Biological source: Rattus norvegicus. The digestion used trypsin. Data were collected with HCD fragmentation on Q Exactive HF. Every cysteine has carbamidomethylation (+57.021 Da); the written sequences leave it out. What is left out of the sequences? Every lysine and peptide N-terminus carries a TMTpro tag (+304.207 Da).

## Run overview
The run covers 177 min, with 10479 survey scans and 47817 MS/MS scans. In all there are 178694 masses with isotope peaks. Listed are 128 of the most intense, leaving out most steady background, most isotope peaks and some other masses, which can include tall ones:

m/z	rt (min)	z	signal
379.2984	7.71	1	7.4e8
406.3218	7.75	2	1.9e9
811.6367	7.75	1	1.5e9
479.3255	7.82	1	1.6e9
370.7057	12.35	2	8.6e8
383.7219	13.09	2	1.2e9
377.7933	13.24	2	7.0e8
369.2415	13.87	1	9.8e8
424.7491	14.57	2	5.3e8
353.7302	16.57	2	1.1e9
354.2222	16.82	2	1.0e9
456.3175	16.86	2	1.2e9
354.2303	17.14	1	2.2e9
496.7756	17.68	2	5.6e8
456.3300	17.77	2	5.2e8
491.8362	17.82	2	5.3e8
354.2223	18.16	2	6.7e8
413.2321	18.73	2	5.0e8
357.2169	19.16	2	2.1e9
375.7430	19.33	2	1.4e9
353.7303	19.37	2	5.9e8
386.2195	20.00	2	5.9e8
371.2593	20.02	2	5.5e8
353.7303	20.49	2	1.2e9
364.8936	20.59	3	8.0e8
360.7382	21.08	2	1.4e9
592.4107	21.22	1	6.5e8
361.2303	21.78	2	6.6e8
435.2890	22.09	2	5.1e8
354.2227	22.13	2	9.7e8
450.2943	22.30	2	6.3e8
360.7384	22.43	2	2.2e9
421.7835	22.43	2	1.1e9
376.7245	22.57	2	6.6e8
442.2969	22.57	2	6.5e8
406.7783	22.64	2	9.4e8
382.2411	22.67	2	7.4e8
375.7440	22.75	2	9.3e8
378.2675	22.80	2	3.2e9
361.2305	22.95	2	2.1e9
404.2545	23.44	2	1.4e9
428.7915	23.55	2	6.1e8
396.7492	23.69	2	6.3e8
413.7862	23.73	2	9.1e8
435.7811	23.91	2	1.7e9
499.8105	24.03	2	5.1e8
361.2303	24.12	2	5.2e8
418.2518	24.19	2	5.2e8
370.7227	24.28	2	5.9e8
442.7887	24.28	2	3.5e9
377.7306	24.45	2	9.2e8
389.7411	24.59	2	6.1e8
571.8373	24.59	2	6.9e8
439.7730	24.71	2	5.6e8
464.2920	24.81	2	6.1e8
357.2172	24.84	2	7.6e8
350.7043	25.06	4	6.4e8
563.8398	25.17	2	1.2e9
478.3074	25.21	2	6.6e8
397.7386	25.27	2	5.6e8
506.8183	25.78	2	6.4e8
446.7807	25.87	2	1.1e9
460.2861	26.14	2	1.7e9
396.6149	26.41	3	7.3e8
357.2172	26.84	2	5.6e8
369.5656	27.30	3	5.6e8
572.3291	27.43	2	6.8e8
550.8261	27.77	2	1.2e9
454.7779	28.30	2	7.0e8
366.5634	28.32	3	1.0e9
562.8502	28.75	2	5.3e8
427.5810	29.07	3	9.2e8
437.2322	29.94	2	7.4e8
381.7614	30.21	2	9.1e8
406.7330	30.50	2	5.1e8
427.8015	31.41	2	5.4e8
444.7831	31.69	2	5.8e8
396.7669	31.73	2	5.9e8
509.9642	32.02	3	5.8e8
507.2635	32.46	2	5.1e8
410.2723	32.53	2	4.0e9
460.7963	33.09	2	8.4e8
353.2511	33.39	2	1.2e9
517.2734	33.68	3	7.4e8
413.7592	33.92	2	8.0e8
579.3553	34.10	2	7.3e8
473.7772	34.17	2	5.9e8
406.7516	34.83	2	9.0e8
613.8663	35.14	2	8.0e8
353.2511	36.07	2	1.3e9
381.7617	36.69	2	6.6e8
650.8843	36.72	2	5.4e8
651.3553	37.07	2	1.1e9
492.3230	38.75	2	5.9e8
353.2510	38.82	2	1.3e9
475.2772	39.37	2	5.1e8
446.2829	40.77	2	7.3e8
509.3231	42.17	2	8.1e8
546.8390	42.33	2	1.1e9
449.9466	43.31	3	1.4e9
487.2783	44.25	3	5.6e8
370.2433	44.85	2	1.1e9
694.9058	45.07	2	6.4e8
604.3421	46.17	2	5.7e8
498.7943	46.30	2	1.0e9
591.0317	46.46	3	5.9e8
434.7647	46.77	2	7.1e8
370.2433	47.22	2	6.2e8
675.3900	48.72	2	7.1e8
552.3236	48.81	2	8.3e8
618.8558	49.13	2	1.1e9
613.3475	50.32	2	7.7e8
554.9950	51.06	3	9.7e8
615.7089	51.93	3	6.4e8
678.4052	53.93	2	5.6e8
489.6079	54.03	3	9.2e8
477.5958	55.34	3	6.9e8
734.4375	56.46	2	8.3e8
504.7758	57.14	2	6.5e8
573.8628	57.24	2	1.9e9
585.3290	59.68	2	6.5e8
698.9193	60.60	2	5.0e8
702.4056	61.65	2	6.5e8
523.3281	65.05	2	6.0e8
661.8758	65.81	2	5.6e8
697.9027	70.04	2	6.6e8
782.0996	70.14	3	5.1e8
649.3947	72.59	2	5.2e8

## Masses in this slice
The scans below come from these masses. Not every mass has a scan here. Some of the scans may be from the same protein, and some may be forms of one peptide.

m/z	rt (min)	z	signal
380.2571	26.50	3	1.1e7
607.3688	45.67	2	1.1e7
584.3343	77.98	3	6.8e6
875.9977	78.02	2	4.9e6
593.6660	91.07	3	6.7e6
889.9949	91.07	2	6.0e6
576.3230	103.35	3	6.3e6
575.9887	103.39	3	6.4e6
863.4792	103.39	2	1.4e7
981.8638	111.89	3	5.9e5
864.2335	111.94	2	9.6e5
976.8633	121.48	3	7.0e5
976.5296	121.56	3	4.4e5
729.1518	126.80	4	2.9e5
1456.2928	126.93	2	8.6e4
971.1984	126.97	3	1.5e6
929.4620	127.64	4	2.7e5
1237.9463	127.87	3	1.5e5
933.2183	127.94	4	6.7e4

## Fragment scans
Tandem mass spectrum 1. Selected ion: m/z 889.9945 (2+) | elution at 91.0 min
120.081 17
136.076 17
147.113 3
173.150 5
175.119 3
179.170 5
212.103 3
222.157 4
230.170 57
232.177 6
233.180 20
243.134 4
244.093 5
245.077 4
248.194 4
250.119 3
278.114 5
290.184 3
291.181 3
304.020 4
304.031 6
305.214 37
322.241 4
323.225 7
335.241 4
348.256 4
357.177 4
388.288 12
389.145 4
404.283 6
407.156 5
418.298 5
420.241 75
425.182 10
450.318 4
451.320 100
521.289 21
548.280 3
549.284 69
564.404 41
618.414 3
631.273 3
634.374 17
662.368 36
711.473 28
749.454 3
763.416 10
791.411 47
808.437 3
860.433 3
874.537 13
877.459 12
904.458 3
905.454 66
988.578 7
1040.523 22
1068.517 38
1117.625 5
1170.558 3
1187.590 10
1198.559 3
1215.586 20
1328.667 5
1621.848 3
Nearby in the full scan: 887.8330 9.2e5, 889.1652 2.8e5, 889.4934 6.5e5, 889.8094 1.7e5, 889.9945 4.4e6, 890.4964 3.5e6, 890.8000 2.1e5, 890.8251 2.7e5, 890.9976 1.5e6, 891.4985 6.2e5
Interpreted peaks:
ion	m/z
y1 +K	451.32
y2 +I	564.40
y3 +F	711.47
y4 +Y	874.54
y5 +N	988.58
y6 +E	1117.63
b1 +D	420.24
b2 +E	549.28
b3 +L	662.37
b4 +E	791.41
b5 +N	905.45
b6 +Y	1068.52
b7 +F	1215.59
b8 +I	1328.67
b7-NH3	1198.56
a2	521.29
a3	634.37
a4	763.42
a5	877.46
a6	1040.52
a7	1187.59
int(EL)	243.13
int(EN)	244.09
int(NY-CO)	250.12
int(NY)	278.11
int(LEN)	357.18
int(ENY-H2O)	389.15
int(ENY)	407.16
int(NYF)	425.18
F immonium	120.08
Y immonium	136.08
cleaved tag	305.21
Interpretation: DELENYFIK
Match confidence: high
Other contenders: nothing close
From: UDP-glucuronosyltransferase 2B17 (Ugt2b17, P08542)

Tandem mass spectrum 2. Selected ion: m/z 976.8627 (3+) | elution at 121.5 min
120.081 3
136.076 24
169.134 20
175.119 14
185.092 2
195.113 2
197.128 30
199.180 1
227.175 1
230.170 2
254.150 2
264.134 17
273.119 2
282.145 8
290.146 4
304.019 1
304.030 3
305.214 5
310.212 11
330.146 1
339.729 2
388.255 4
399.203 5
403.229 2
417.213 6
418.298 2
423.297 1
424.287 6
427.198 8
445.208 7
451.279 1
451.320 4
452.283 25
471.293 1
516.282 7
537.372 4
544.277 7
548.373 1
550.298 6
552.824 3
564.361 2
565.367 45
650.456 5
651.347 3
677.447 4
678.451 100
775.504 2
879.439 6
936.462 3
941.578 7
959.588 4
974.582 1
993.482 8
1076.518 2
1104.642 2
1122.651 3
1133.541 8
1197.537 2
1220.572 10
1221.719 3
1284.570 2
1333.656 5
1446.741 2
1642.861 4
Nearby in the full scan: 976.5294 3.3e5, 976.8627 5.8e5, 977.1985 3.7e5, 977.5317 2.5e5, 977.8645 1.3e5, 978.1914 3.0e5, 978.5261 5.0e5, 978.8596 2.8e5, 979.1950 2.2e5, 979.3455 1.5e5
Interpreted peaks:
ion	m/z
y1 +R	175.12
y2 +D	290.15
y3 +I	403.23
y4 +F	550.30
y5 +T	651.35
y7 +PM	879.44
y8 +G	936.46
y9 +G	993.48
y11 +GM(+15.99)	1197.54
y12 +S	1284.57
b1 +F	452.28
b2 +I	565.37
b3 +L	678.45
b4 +P	775.50
b6 +PS	959.59
b7 +Y	1122.65
b8 +V	1221.72
y2-NH3	273.12
y10-CH4SO	1076.52
y11-CH4SO	1133.54
y12-CH4SO	1220.57
y13-CH4SO	1333.66
y14-CH4SO	1446.74
y16-CH4SO	1642.86
b6-H2O	941.58
b7-H2O	1104.64
a1	424.29
a2	537.37
a3	650.46
int(VP-CO)	169.13
int(PS)	185.09
int(PP)	195.11
int(VP)	197.13
int(IL-CO)	199.18
int(IL)	227.18
int(PPS-H2O)	264.13
int(PPS)	282.15
int(PVI)	310.21
int(PMT)	330.15
int(PVIL)	423.30
int(PPSY)	445.21
int(PPSYV)	544.28
F immonium	120.08
Y immonium	136.08
cleaved tag	305.21
Interpretation: FILPPSYVPVILSGM(+15.99)GGPMTFIDR via the M+1 peak
Match confidence: high
Other contenders: nothing close
From: UDP-glucuronosyltransferase 2B17 (Ugt2b17, P08542)

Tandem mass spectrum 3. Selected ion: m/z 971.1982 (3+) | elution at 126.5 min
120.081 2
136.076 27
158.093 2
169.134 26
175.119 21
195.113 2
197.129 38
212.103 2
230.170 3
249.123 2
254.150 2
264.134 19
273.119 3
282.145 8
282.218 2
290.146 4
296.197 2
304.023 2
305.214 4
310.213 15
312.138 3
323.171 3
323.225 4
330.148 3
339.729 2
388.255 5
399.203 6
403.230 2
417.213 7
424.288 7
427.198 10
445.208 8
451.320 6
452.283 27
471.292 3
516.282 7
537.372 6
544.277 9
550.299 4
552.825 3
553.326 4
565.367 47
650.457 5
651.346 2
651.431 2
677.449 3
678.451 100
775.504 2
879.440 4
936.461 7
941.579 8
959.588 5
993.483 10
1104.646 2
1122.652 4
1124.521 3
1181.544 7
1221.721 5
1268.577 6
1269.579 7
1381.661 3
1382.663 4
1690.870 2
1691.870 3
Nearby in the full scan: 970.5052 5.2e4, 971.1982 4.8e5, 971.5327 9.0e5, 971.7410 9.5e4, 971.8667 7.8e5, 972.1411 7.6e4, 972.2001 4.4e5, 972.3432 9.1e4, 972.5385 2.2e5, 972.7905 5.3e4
Interpreted peaks:
ion	m/z
y1 +R	175.12
y2 +D	290.15
y3 +I	403.23
y4 +F	550.30
y5 +T	651.35
y7 +PM	879.44
y8 +G	936.46
y9 +G	993.48
y10 +M	1124.52
y11 +G	1181.54
y12 +S	1268.58
y13 +L	1381.66
y16 +PVI	1690.87
b1 +F	452.28
b2 +I	565.37
b3 +L	678.45
b4 +P	775.50
b6 +PS	959.59
b7 +Y	1122.65
b8 +V	1221.72
y1-NH3	158.09
y2-NH3	273.12
b6-H2O	941.58
b7-H2O	1104.65
a1	424.29
a2	537.37
a3	650.46
int(VP-CO)	169.13
int(PP)	195.11
int(VP)	197.13
int(GGP)	212.10
int(TF)	249.12
int(PPS-H2O)	264.13
int(PPS)	282.15
int(VPV)	296.20
int(PVI)	310.21
int(PMT-H2O)	312.14
int(PMT)	330.15
int(PPSY)	445.21
int(PPSYV)	544.28
F immonium	120.08
Y immonium	136.08
cleaved tag	305.21
y12 iso1	1269.58
y13 iso1	1382.66
y16 iso1	1691.87
Interpretation: FILPPSYVPVILSGMGGPMTFIDR
Match confidence: high
Other contenders: nothing close
From: UDP-glucuronosyltransferase 2B17 (Ugt2b17, P08542)

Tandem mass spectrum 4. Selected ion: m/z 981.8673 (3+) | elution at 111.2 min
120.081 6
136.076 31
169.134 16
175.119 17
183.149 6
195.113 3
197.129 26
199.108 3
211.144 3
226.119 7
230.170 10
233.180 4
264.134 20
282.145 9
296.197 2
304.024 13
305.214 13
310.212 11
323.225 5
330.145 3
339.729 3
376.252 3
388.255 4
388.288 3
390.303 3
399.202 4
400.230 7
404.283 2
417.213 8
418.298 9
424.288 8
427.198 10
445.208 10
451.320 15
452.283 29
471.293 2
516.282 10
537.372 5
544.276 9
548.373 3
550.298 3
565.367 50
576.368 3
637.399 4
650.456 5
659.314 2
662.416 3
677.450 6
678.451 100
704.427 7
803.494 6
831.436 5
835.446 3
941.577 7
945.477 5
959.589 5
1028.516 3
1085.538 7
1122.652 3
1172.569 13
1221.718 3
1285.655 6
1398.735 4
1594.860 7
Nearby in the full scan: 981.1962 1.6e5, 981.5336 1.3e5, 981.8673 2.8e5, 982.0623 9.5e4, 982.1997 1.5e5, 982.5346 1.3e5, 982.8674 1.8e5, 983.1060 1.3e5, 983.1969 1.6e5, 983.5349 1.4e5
Against scan 3, the neutral mass is about 32.01 Da heavier. Recurring here: that scan's b1, b2, b3, b6, b7, b8, y1 and y4.
Interpreted peaks:
ion	m/z
y1 +R	175.12
y4 +FID	550.30
y23³⁺	831.44
b1 +F	452.28
b2 +I	565.37
b3 +L	678.45
b6 +PPS	959.59
b7 +Y	1122.65
b8 +V	1221.72
y9-CH4SO	945.48
b6-H2O	941.58
a1	424.29
a2	537.37
a3	650.46
int(VP-CO)	169.13
int(LP-CO)	183.15
int(PP)	195.11
int(VP)	197.13
int(LP)	211.14
int(PPS-H2O)	264.13
int(PPS)	282.15
int(VPV)	296.20
int(PVI)	310.21
int(PPSY)	445.21
int(PPSYV)	544.28
F immonium	120.08
Y immonium	136.08
cleaved tag	305.21
Interpretation: FILPPSYVPVILSGM(+15.99)GGPM(+15.99)TFIDR
Match confidence: fairly high
Other contenders: nothing close
From: UDP-glucuronosyltransferase 2B17 (Ugt2b17, P08542)

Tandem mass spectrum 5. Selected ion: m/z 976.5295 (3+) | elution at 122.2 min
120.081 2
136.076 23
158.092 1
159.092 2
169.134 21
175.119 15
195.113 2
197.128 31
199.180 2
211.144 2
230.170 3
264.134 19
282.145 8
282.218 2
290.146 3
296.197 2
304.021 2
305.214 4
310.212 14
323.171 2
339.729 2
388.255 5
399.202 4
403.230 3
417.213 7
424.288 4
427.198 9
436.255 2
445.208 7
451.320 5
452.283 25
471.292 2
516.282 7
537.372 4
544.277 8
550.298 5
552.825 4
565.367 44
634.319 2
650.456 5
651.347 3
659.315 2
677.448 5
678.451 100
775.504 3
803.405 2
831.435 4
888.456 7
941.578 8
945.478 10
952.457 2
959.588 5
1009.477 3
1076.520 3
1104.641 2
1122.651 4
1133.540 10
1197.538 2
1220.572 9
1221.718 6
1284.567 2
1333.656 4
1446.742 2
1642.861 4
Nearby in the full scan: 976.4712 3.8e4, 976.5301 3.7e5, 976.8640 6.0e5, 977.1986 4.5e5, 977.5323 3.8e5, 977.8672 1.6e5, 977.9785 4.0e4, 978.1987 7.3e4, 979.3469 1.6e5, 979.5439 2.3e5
Relative to scan 4, this peptide measures about 16.01 Da lighter. Recurring here: scan 4's b1, b2, b3, b6, b7, b8, y1 and y4.
Interpreted peaks:
ion	m/z
y1 +R	175.12
y2 +D	290.15
y3 +I	403.23
y4 +F	550.30
y5 +T	651.35
y8 +GPM(+15.99)	952.46
y9 +G	1009.48
y11 +GM	1197.54
y12 +S	1284.57
b1 +F	452.28
b2 +I	565.37
b3 +L	678.45
b4 +P	775.50
b6 +PS	959.59
b7 +Y	1122.65
b8 +V	1221.72
y1-NH3	158.09
y5-NH3	634.32
y7-CH4SO	831.44
y8-CH4SO	888.46
y9-CH4SO	945.48
y10-CH4SO	1076.52
y11-CH4SO	1133.54
y12-CH4SO	1220.57
y13-CH4SO	1333.66
y14-CH4SO	1446.74
y16-CH4SO	1642.86
b6-H2O	941.58
b7-H2O	1104.64
a1	424.29
a2	537.37
a3	650.46
int(VP-CO)	169.13
int(PP)	195.11
int(VP)	197.13
int(LP)	211.14
int(PPS-H2O)	264.13
int(PPS)	282.15
int(VPV)	296.20
int(PVI)	310.21
int(PPSY)	445.21
int(PPSYV)	544.28
F immonium	120.08
Y immonium	136.08
cleaved tag	305.21
Interpretation: FILPPSYVPVILSGMGGPM(+15.99)TFIDR
Match confidence: high
Other contenders: nothing close
From: UDP-glucuronosyltransferase 2B17 (Ugt2b17, P08542)

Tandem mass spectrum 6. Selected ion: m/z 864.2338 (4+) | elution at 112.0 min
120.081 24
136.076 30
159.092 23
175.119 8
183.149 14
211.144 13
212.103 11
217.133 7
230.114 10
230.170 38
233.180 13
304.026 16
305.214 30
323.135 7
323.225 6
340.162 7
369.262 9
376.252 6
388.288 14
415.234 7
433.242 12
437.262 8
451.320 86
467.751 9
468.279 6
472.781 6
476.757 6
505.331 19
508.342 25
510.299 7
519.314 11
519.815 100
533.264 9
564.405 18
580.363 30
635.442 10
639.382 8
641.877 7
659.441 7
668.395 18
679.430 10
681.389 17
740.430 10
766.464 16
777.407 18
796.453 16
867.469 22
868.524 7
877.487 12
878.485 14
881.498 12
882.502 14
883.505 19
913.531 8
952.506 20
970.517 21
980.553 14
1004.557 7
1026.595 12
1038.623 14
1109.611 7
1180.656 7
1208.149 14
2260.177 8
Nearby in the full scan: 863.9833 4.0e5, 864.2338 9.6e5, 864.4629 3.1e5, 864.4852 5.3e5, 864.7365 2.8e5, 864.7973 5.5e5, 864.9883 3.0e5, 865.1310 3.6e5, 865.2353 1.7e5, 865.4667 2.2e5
Interpreted peaks:
ion	m/z
y1 +K	451.32
y2 +G	508.34
y3 +M	639.38
y4 +T	740.43
y16²⁺	1004.56
y19²⁺ +PFY	1208.15
b1²⁺ +K	369.26
b3 +WD	1038.62
b3²⁺	519.82
b5²⁺ +PF	641.88
F immonium	120.08
Y immonium	136.08
W immonium	159.09
cleaved tag	305.21
Interpretation: KWDPFYSEILGRPTTLAETMGK via the M+1 peak
Match confidence: fairly high
Other contenders: nothing close
From: UDP-glucuronosyltransferase 2B17 (Ugt2b17, P08542)

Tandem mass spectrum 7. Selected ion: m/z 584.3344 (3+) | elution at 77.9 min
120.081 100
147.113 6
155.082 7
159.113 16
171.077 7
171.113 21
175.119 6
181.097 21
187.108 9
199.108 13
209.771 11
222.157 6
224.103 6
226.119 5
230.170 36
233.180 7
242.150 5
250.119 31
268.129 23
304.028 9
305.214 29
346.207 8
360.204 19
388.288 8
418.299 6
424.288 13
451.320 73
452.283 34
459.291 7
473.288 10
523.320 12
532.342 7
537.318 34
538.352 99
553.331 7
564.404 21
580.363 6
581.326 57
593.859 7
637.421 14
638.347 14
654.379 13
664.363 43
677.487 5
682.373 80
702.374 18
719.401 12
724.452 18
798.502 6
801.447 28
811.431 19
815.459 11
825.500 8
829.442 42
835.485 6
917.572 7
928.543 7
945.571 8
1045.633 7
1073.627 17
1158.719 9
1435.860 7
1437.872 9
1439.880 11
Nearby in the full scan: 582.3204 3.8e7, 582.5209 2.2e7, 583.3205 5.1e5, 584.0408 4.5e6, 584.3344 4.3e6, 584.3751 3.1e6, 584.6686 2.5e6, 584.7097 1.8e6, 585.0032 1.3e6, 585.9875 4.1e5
Interpreted peaks:
ion	m/z
y1 +K	451.32
y2 +S	538.35
y3 +V	637.42
y4 +S	724.45
y5 +T	825.50
b1 +F	452.28
b2 +E	581.33
b3 +T	682.37
b4 +F	829.44
b3-H2O	664.36
b4-H2O	811.43
a1	424.29
a2	553.33
a3	654.38
a4	801.45
int(SV-CO)	159.11
int(PT-CO)	171.11
int(PT-H2O)	181.10
int(SV)	187.11
int(PT)	199.11
F immonium	120.08
cleaved tag	305.21
Interpretation: FETFPTSVSK
Match confidence: high
Other contenders: nothing close
From: UDP-glucuronosyltransferase 2B17 (Ugt2b17, P08542) (or a close relative)
Probable second peptide in the scan: REEILQILK, charge 3, m/z 584.04; its peaks: y2 564.40, y3 677.49, b3 719.40, b5 945.57, b6 1073.63

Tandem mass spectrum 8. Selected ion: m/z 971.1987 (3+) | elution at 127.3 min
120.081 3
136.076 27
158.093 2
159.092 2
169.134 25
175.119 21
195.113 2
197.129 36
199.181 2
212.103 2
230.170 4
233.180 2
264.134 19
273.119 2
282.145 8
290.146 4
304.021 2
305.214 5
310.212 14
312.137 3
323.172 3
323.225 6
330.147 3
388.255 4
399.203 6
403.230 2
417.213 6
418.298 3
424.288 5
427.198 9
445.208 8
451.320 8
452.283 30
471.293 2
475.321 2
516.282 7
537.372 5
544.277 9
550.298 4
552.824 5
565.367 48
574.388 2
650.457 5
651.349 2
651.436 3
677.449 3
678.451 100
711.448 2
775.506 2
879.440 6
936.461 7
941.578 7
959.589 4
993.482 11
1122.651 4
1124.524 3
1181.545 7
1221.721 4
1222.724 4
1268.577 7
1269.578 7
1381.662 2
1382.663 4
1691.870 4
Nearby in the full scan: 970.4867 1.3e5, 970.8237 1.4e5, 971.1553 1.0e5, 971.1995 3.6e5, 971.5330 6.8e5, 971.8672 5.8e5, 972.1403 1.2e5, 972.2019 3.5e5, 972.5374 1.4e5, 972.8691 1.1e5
Same precursor as scan 3. Shared peaks include that scan's y5, y7, y8, y9, y10, y11, y12 and y13.
Interpreted peaks:
ion	m/z
y1 +R	175.12
y2 +D	290.15
y3 +I	403.23
y4 +F	550.30
y5 +T	651.35
y7 +PM	879.44
y8 +G	936.46
y9 +G	993.48
y10 +M	1124.52
y11 +G	1181.55
y12 +S	1268.58
y13 +L	1381.66
b1 +F	452.28
b2 +I	565.37
b3 +L	678.45
b4 +P	775.51
b6 +PS	959.59
b7 +Y	1122.65
b8 +V	1221.72
y1-NH3	158.09
y2-NH3	273.12
b6-H2O	941.58
a1	424.29
a2	537.37
a3	650.46
int(VP-CO)	169.13
int(PP)	195.11
int(VP)	197.13
int(GGP)	212.10
int(PPS-H2O)	264.13
int(PPS)	282.15
int(PVI)	310.21
int(PMT-H2O)	312.14
int(PMT)	330.15
int(PPSY)	445.21
int(PPSYV)	544.28
F immonium	120.08
Y immonium	136.08
cleaved tag	305.21
b8 iso1	1222.72
y12 iso1	1269.58
y13 iso1	1382.66
Interpretation: FILPPSYVPVILSGMGGPMTFIDR
Match confidence: high
Other contenders: nothing close
From: UDP-glucuronosyltransferase 2B17 (Ugt2b17, P08542)

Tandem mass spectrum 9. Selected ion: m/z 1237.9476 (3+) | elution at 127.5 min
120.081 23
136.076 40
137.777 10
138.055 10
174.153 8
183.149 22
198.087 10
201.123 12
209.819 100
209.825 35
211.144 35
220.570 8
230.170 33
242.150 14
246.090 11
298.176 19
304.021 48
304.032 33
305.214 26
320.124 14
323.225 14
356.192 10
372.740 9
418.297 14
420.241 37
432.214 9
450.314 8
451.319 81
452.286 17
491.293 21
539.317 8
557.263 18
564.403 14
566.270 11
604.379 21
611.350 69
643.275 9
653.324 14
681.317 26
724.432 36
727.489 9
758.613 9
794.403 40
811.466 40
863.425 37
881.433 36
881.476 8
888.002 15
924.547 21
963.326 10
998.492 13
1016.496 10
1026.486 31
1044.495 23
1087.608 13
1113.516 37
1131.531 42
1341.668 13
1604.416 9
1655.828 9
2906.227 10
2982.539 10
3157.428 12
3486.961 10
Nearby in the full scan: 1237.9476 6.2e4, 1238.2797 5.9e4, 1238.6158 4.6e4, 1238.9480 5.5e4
Interpreted peaks:
ion	m/z
y1 +K	451.32
y2 +C	611.35
y3 +L	724.43
y4 +S	811.47
y5 +L	924.55
y6 +Y	1087.61
b1 +D	420.24
b3 +TC	681.32
b4 +L	794.40
b5 +S	881.43
b6 +Y	1044.50
b7 +S	1131.53
b9 +PL	1341.67
b5-H2O	863.43
b6-H2O	1026.49
b7-H2O	1113.52
a3	653.32
a6	1016.50
int(PL-CO)	183.15
int(LS)	201.12
int(PL)	211.14
int(LQ)	242.15
int(NM)	246.09
int(SPL)	298.18
int(DGF)	320.12
int(LQN)	356.19
int(PLLQ)	452.29
F immonium	120.08
Y immonium	136.08
cleaved tag	305.21
Interpretation: DTCLSYSPLLQNMIDGFSDYYLSLCK
Match confidence: high
Other contenders: nothing close
From: UDP-glucuronosyltransferase 2B17 (Ugt2b17, P08542)

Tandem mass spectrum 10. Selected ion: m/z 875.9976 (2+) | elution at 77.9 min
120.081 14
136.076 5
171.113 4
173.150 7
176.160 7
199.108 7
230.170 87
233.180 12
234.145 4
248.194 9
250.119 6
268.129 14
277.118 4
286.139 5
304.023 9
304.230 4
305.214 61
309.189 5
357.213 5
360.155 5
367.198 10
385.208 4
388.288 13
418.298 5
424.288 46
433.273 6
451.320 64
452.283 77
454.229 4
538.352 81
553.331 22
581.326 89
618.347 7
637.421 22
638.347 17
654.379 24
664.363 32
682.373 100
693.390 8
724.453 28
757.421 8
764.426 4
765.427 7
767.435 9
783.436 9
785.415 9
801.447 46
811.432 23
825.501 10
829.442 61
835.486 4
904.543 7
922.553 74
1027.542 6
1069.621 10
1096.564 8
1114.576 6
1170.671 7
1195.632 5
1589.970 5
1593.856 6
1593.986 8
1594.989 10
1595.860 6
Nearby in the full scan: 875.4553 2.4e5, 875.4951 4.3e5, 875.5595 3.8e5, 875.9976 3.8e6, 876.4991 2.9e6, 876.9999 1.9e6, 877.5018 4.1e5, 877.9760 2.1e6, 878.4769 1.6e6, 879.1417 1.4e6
The same neutral mass as scan 7, at another charge and at about the same time. Recurring here: scan 7's b2, b3, b4, y1, y2, y3, y4 and y5.
Interpreted peaks:
ion	m/z
y1 +K	451.32
y2 +S	538.35
y3 +V	637.42
y4 +S	724.45
y5 +T	825.50
y6 +P	922.55
y7 +F	1069.62
y8 +T	1170.67
b1 +F	452.28
b2 +E	581.33
b3 +T	682.37
b4 +F	829.44
b6 +PT	1027.54
b7 +S	1114.58
y6-H2O	904.54
b3-H2O	664.36
b4-H2O	811.43
b7-H2O	1096.56
b8-H2O	1195.63
a1	424.29
a2	553.33
a3	654.38
a4	801.45
int(PT-CO)	171.11
int(PT)	199.11
int(PTS-H2O)	268.13
int(PTS)	286.14
int(PTSV)	385.21
F immonium	120.08
cleaved tag	305.21
Interpretation: FETFPTSVSK
Match confidence: high
Other contenders: nothing close
From: UDP-glucuronosyltransferase 2B17 (Ugt2b17, P08542) (or a close relative)

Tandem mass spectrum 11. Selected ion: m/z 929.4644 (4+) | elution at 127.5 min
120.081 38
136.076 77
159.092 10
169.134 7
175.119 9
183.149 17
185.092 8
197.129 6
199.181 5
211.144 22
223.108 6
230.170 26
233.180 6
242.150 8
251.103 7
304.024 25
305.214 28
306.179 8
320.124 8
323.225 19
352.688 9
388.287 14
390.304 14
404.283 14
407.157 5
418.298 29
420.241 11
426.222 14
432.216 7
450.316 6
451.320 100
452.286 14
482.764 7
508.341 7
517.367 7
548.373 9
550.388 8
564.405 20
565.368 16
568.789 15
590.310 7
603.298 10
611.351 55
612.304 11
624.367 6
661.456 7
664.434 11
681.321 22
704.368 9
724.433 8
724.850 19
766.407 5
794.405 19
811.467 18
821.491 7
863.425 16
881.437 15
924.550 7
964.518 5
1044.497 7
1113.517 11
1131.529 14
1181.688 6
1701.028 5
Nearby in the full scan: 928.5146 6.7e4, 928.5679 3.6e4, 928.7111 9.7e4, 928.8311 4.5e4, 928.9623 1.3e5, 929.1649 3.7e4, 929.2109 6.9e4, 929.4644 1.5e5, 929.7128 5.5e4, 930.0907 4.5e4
Interpreted peaks:
ion	m/z
y1 +K	451.32
y2 +C	611.35
y2²⁺	306.18
y3 +L	724.43
y4 +S	811.47
y5 +L	924.55
b1 +D	420.24
b3 +TC	681.32
b4 +L	794.41
b5 +S	881.44
b6 +Y	1044.50
b7 +S	1131.53
b5-H2O	863.43
b7-H2O	1113.52
a4	766.41
int(PL-CO)	183.15
int(SP)	185.09
int(PL)	211.14
int(SY-CO)	223.11
int(LQ)	242.15
int(SY)	251.10
int(DGF)	320.12
int(DGFS)	407.16
int(PLLQ)	452.29
F immonium	120.08
Y immonium	136.08
cleaved tag	305.21
Interpretation: DTCLSYSPLLQNMIDGFSDYYLSLCK via the M+3 peak
Match confidence: fairly high
Other contenders: nothing close
From: UDP-glucuronosyltransferase 2B17 (Ugt2b17, P08542)

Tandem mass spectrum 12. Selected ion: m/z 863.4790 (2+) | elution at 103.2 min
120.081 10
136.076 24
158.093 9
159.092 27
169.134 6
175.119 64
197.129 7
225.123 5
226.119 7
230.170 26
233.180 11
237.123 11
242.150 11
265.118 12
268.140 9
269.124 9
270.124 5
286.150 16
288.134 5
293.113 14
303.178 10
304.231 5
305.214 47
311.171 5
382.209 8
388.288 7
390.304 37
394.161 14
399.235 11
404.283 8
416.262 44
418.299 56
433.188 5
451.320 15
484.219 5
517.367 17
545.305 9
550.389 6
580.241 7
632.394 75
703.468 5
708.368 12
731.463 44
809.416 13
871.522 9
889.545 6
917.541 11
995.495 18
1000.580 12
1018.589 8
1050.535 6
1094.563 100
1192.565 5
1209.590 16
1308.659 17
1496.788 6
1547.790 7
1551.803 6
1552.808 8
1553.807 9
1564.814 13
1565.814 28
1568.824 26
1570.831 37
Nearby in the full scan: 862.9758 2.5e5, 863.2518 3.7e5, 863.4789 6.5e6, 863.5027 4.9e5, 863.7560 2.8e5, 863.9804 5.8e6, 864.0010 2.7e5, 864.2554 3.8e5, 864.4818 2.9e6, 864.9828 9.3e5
Interpreted peaks:
ion	m/z
y1 +R	175.12
y2 +Q	303.18
y3 +L	416.26
y4 +E	545.31
y5 +Y	708.37
y6 +T	809.42
y7 +W	995.50
y8 +V	1094.56
y9 +D	1209.59
y10 +V	1308.66
b1 +L	418.30
b2 +V	517.37
b3 +D	632.39
b4 +V	731.46
b5 +W	917.54
b6 +T	1018.59
y1-NH3	158.09
y2-NH3	286.15
y3-NH3	399.24
y9-NH3	1192.57
b6-H2O	1000.58
a1	390.30
a4	703.47
a5	889.55
int(TY-CO)	237.12
int(LQ)	242.15
int(TY)	265.12
int(WT-H2O)	270.12
int(WT)	288.13
int(YE)	293.11
int(TYE)	394.16
int(WTYE)	580.24
Y immonium	136.08
W immonium	159.09
cleaved tag	305.21
Interpretation: LVDVWTYELQR
Match confidence: high
Other contenders: nothing close
From: UDP-glucuronosyltransferase 2B17 (Ugt2b17, P08542)

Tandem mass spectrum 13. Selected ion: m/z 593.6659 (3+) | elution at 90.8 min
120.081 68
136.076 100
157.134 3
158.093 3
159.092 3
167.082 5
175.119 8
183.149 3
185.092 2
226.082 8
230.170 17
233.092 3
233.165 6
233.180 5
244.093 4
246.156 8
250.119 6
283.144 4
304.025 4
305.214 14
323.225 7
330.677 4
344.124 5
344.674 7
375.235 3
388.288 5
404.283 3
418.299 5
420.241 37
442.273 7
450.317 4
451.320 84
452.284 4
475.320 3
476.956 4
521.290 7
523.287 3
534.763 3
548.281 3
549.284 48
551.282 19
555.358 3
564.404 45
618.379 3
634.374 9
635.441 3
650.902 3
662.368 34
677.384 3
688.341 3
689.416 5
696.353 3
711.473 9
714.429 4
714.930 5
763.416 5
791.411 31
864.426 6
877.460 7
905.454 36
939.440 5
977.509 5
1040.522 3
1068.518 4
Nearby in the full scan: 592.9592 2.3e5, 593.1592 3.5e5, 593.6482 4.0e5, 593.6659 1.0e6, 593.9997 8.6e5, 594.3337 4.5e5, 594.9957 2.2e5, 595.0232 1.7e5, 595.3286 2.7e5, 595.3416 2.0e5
Same neutral mass as scan 1, at another charge and at about the same time. The peaks in common include that scan's b2, b3, b4, b5, b6, y1, y2 and y3.
Interpreted peaks:
ion	m/z
y1 +K	451.32
y2 +I	564.40
y3 +F	711.47
b1 +D	420.24
b2 +E	549.28
b3 +L	662.37
b4 +E	791.41
b5 +N	905.45
b6 +Y	1068.52
a2	521.29
a3	634.37
a4	763.42
a5	877.46
a6	1040.52
int(EN-H2O)	226.08
int(EN)	244.09
F immonium	120.08
Y immonium	136.08
cleaved tag	305.21
Interpretation: DELENYFIK
Match confidence: high
Other contenders: nothing close
From: UDP-glucuronosyltransferase 2B17 (Ugt2b17, P08542)

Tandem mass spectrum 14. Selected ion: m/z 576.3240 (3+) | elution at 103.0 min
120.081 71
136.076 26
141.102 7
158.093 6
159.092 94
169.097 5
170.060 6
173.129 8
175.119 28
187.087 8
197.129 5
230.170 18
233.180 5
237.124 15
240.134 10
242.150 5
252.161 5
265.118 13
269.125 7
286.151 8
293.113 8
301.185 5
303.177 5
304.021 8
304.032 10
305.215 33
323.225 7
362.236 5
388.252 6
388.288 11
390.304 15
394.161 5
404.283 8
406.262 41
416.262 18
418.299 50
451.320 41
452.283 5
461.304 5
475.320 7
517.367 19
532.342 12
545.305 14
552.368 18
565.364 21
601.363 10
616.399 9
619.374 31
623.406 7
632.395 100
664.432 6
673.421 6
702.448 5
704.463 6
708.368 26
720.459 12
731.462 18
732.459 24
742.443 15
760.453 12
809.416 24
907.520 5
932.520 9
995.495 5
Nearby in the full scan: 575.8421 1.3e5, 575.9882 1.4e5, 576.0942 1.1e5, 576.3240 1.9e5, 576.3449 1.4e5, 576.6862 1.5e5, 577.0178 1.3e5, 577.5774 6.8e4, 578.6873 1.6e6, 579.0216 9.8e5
Interpreted peaks:
ion	m/z
y1 +R	175.12
y2 +Q	303.18
y3 +L	416.26
y4 +E	545.31
y5 +Y	708.37
y6 +T	809.42
y7 +W	995.50
b1 +L	418.30
b2 +V	517.37
b3 +D	632.40
b4 +V	731.46
y1-NH3	158.09
y2-NH3	286.15
a1	390.30
int(TY-CO)	237.12
int(LQ)	242.15
int(TY)	265.12
int(YE)	293.11
int(TYE)	394.16
Y immonium	136.08
W immonium	159.09
cleaved tag	305.22
b4 iso1	732.46
Interpretation: LVDVWTYELQR via the M+1 peak
Match confidence: high
Other contenders: nothing close
From: UDP-glucuronosyltransferase 2B17 (Ugt2b17, P08542)

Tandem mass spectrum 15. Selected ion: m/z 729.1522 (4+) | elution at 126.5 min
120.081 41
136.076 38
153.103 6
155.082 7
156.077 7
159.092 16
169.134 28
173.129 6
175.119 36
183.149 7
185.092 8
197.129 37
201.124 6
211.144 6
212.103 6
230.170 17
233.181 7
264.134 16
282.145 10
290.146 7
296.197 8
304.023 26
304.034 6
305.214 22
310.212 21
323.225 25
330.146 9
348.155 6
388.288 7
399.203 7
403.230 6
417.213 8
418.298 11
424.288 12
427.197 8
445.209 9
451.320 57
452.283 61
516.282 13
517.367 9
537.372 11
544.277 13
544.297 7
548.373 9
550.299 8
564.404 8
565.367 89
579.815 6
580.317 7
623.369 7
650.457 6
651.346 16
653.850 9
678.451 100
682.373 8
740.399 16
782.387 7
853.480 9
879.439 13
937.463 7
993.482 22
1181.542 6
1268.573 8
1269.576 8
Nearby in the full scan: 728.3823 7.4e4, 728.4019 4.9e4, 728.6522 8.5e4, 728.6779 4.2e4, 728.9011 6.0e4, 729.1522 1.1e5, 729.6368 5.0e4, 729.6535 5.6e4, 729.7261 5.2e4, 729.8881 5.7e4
Interpreted peaks:
ion	m/z
y1 +R	175.12
y2 +D	290.15
y3 +I	403.23
y4 +F	550.30
y5 +T	651.35
y6 +M	782.39
y7 +P	879.44
y9 +GG	993.48
y11 +GM	1181.54
y12 +S	1268.57
b1 +F	452.28
b2 +I	565.37
b3 +L	678.45
a1	424.29
a2	537.37
a3	650.46
int(GP)	155.08
int(VP-CO)	169.13
int(LS-CO)	173.13
int(LP-CO)	183.15
int(PS)	185.09
int(VP)	197.13
int(LS)	201.12
int(LP)	211.14
int(GGP)	212.10
int(PPS-H2O)	264.13
int(PPS)	282.15
int(VPV)	296.20
int(PVI)	310.21
int(PMT)	330.15
int(PSY)	348.16
int(PPSY)	445.21
int(PPSYV)	544.28
F immonium	120.08
Y immonium	136.08
cleaved tag	305.21
y12 iso1	1269.58
Interpretation: FILPPSYVPVILSGMGGPMTFIDR via the M+2 peak
Match confidence: high
Other contenders: nothing close
From: UDP-glucuronosyltransferase 2B17 (Ugt2b17, P08542)

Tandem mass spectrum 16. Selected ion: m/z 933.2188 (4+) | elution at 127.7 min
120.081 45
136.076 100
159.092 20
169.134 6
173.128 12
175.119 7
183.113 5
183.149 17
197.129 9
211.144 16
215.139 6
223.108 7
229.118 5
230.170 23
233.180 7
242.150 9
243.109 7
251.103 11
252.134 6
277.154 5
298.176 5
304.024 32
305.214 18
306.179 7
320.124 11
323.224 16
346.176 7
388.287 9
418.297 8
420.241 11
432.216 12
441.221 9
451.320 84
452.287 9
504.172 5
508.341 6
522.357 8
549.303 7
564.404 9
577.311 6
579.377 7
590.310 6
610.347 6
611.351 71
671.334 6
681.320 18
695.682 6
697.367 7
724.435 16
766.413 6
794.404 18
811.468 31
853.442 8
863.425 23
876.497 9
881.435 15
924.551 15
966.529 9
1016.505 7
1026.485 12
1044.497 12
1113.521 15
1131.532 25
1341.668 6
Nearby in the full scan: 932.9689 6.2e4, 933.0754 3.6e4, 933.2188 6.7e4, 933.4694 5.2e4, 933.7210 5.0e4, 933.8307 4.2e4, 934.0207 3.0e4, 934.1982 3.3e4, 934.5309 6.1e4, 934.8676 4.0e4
Interpreted peaks:
ion	m/z
y1 +K	451.32
y2 +C	611.35
y2²⁺	306.18
y3 +L	724.44
y4 +S	811.47
y5 +L	924.55
b1 +D	420.24
b3 +TC	681.32
b4 +L	794.40
b5 +S	881.44
b6 +Y	1044.50
b7 +S	1131.53
b9 +PL	1341.67
b5-H2O	863.43
b6-H2O	1026.49
b7-H2O	1113.52
a4	766.41
a5	853.44
a6	1016.51
int(PL-CO)	183.15
int(PL)	211.14
int(SY-CO)	223.11
int(ID)	229.12
int(LQ)	242.15
int(QN)	243.11
int(SY)	251.10
int(YL)	277.15
int(SPL)	298.18
int(DGF)	320.12
int(PLLQ)	452.29
F immonium	120.08
Y immonium	136.08
cleaved tag	305.21
Interpretation: DTCLSYSPLLQNM(+15.99)IDGFSDYYLSLCK via the M+2 peak
Match confidence: fairly high
Other contenders: nothing close
From: UDP-glucuronosyltransferase 2B17 (Ugt2b17, P08542)

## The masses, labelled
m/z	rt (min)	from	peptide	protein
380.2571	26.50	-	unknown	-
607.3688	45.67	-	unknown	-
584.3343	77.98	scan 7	FETFPTSVSK	Ugt2b17 (or a close relative)
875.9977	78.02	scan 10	FETFPTSVSK	Ugt2b17 (or a close relative)
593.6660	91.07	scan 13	DELENYFIK	Ugt2b17
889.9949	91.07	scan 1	DELENYFIK	Ugt2b17
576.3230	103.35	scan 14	LVDVWTYELQR via the M+1 peak	Ugt2b17
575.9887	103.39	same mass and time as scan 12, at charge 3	LVDVWTYELQR	Ugt2b17
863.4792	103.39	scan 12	LVDVWTYELQR	Ugt2b17
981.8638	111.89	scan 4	FILPPSYVPVILSGM(+15.99)GGPM(+15.99)TFIDR	Ugt2b17
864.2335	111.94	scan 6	KWDPFYSEILGRPTTLAETMGK via the M+1 peak	Ugt2b17
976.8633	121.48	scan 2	FILPPSYVPVILSGM(+15.99)GGPMTFIDR via the M+1 peak	Ugt2b17
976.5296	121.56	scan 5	FILPPSYVPVILSGMGGPM(+15.99)TFIDR	Ugt2b17
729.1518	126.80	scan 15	FILPPSYVPVILSGMGGPMTFIDR via the M+2 peak	Ugt2b17
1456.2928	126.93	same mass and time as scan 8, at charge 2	FILPPSYVPVILSGMGGPMTFIDR	Ugt2b17
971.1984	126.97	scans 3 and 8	FILPPSYVPVILSGMGGPMTFIDR	Ugt2b17
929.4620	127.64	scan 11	DTCLSYSPLLQNMIDGFSDYYLSLCK via the M+3 peak	Ugt2b17
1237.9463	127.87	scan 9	DTCLSYSPLLQNMIDGFSDYYLSLCK	Ugt2b17
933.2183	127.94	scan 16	DTCLSYSPLLQNM(+15.99)IDGFSDYYLSLCK via the M+2 peak	Ugt2b17

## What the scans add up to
- Scans 1, 2, 3, 4, 5, 6, 7, 8, 9, 10, 11, 12, 13, 14, 15 and 16: 6 peptides of UDP-glucuronosyltransferase 2B17 (Ugt2b17, P08542). These scans cover residues 74-129, 188-211 and 232-253 of its 530 residues. 1 of the peptides could also come from a close relative.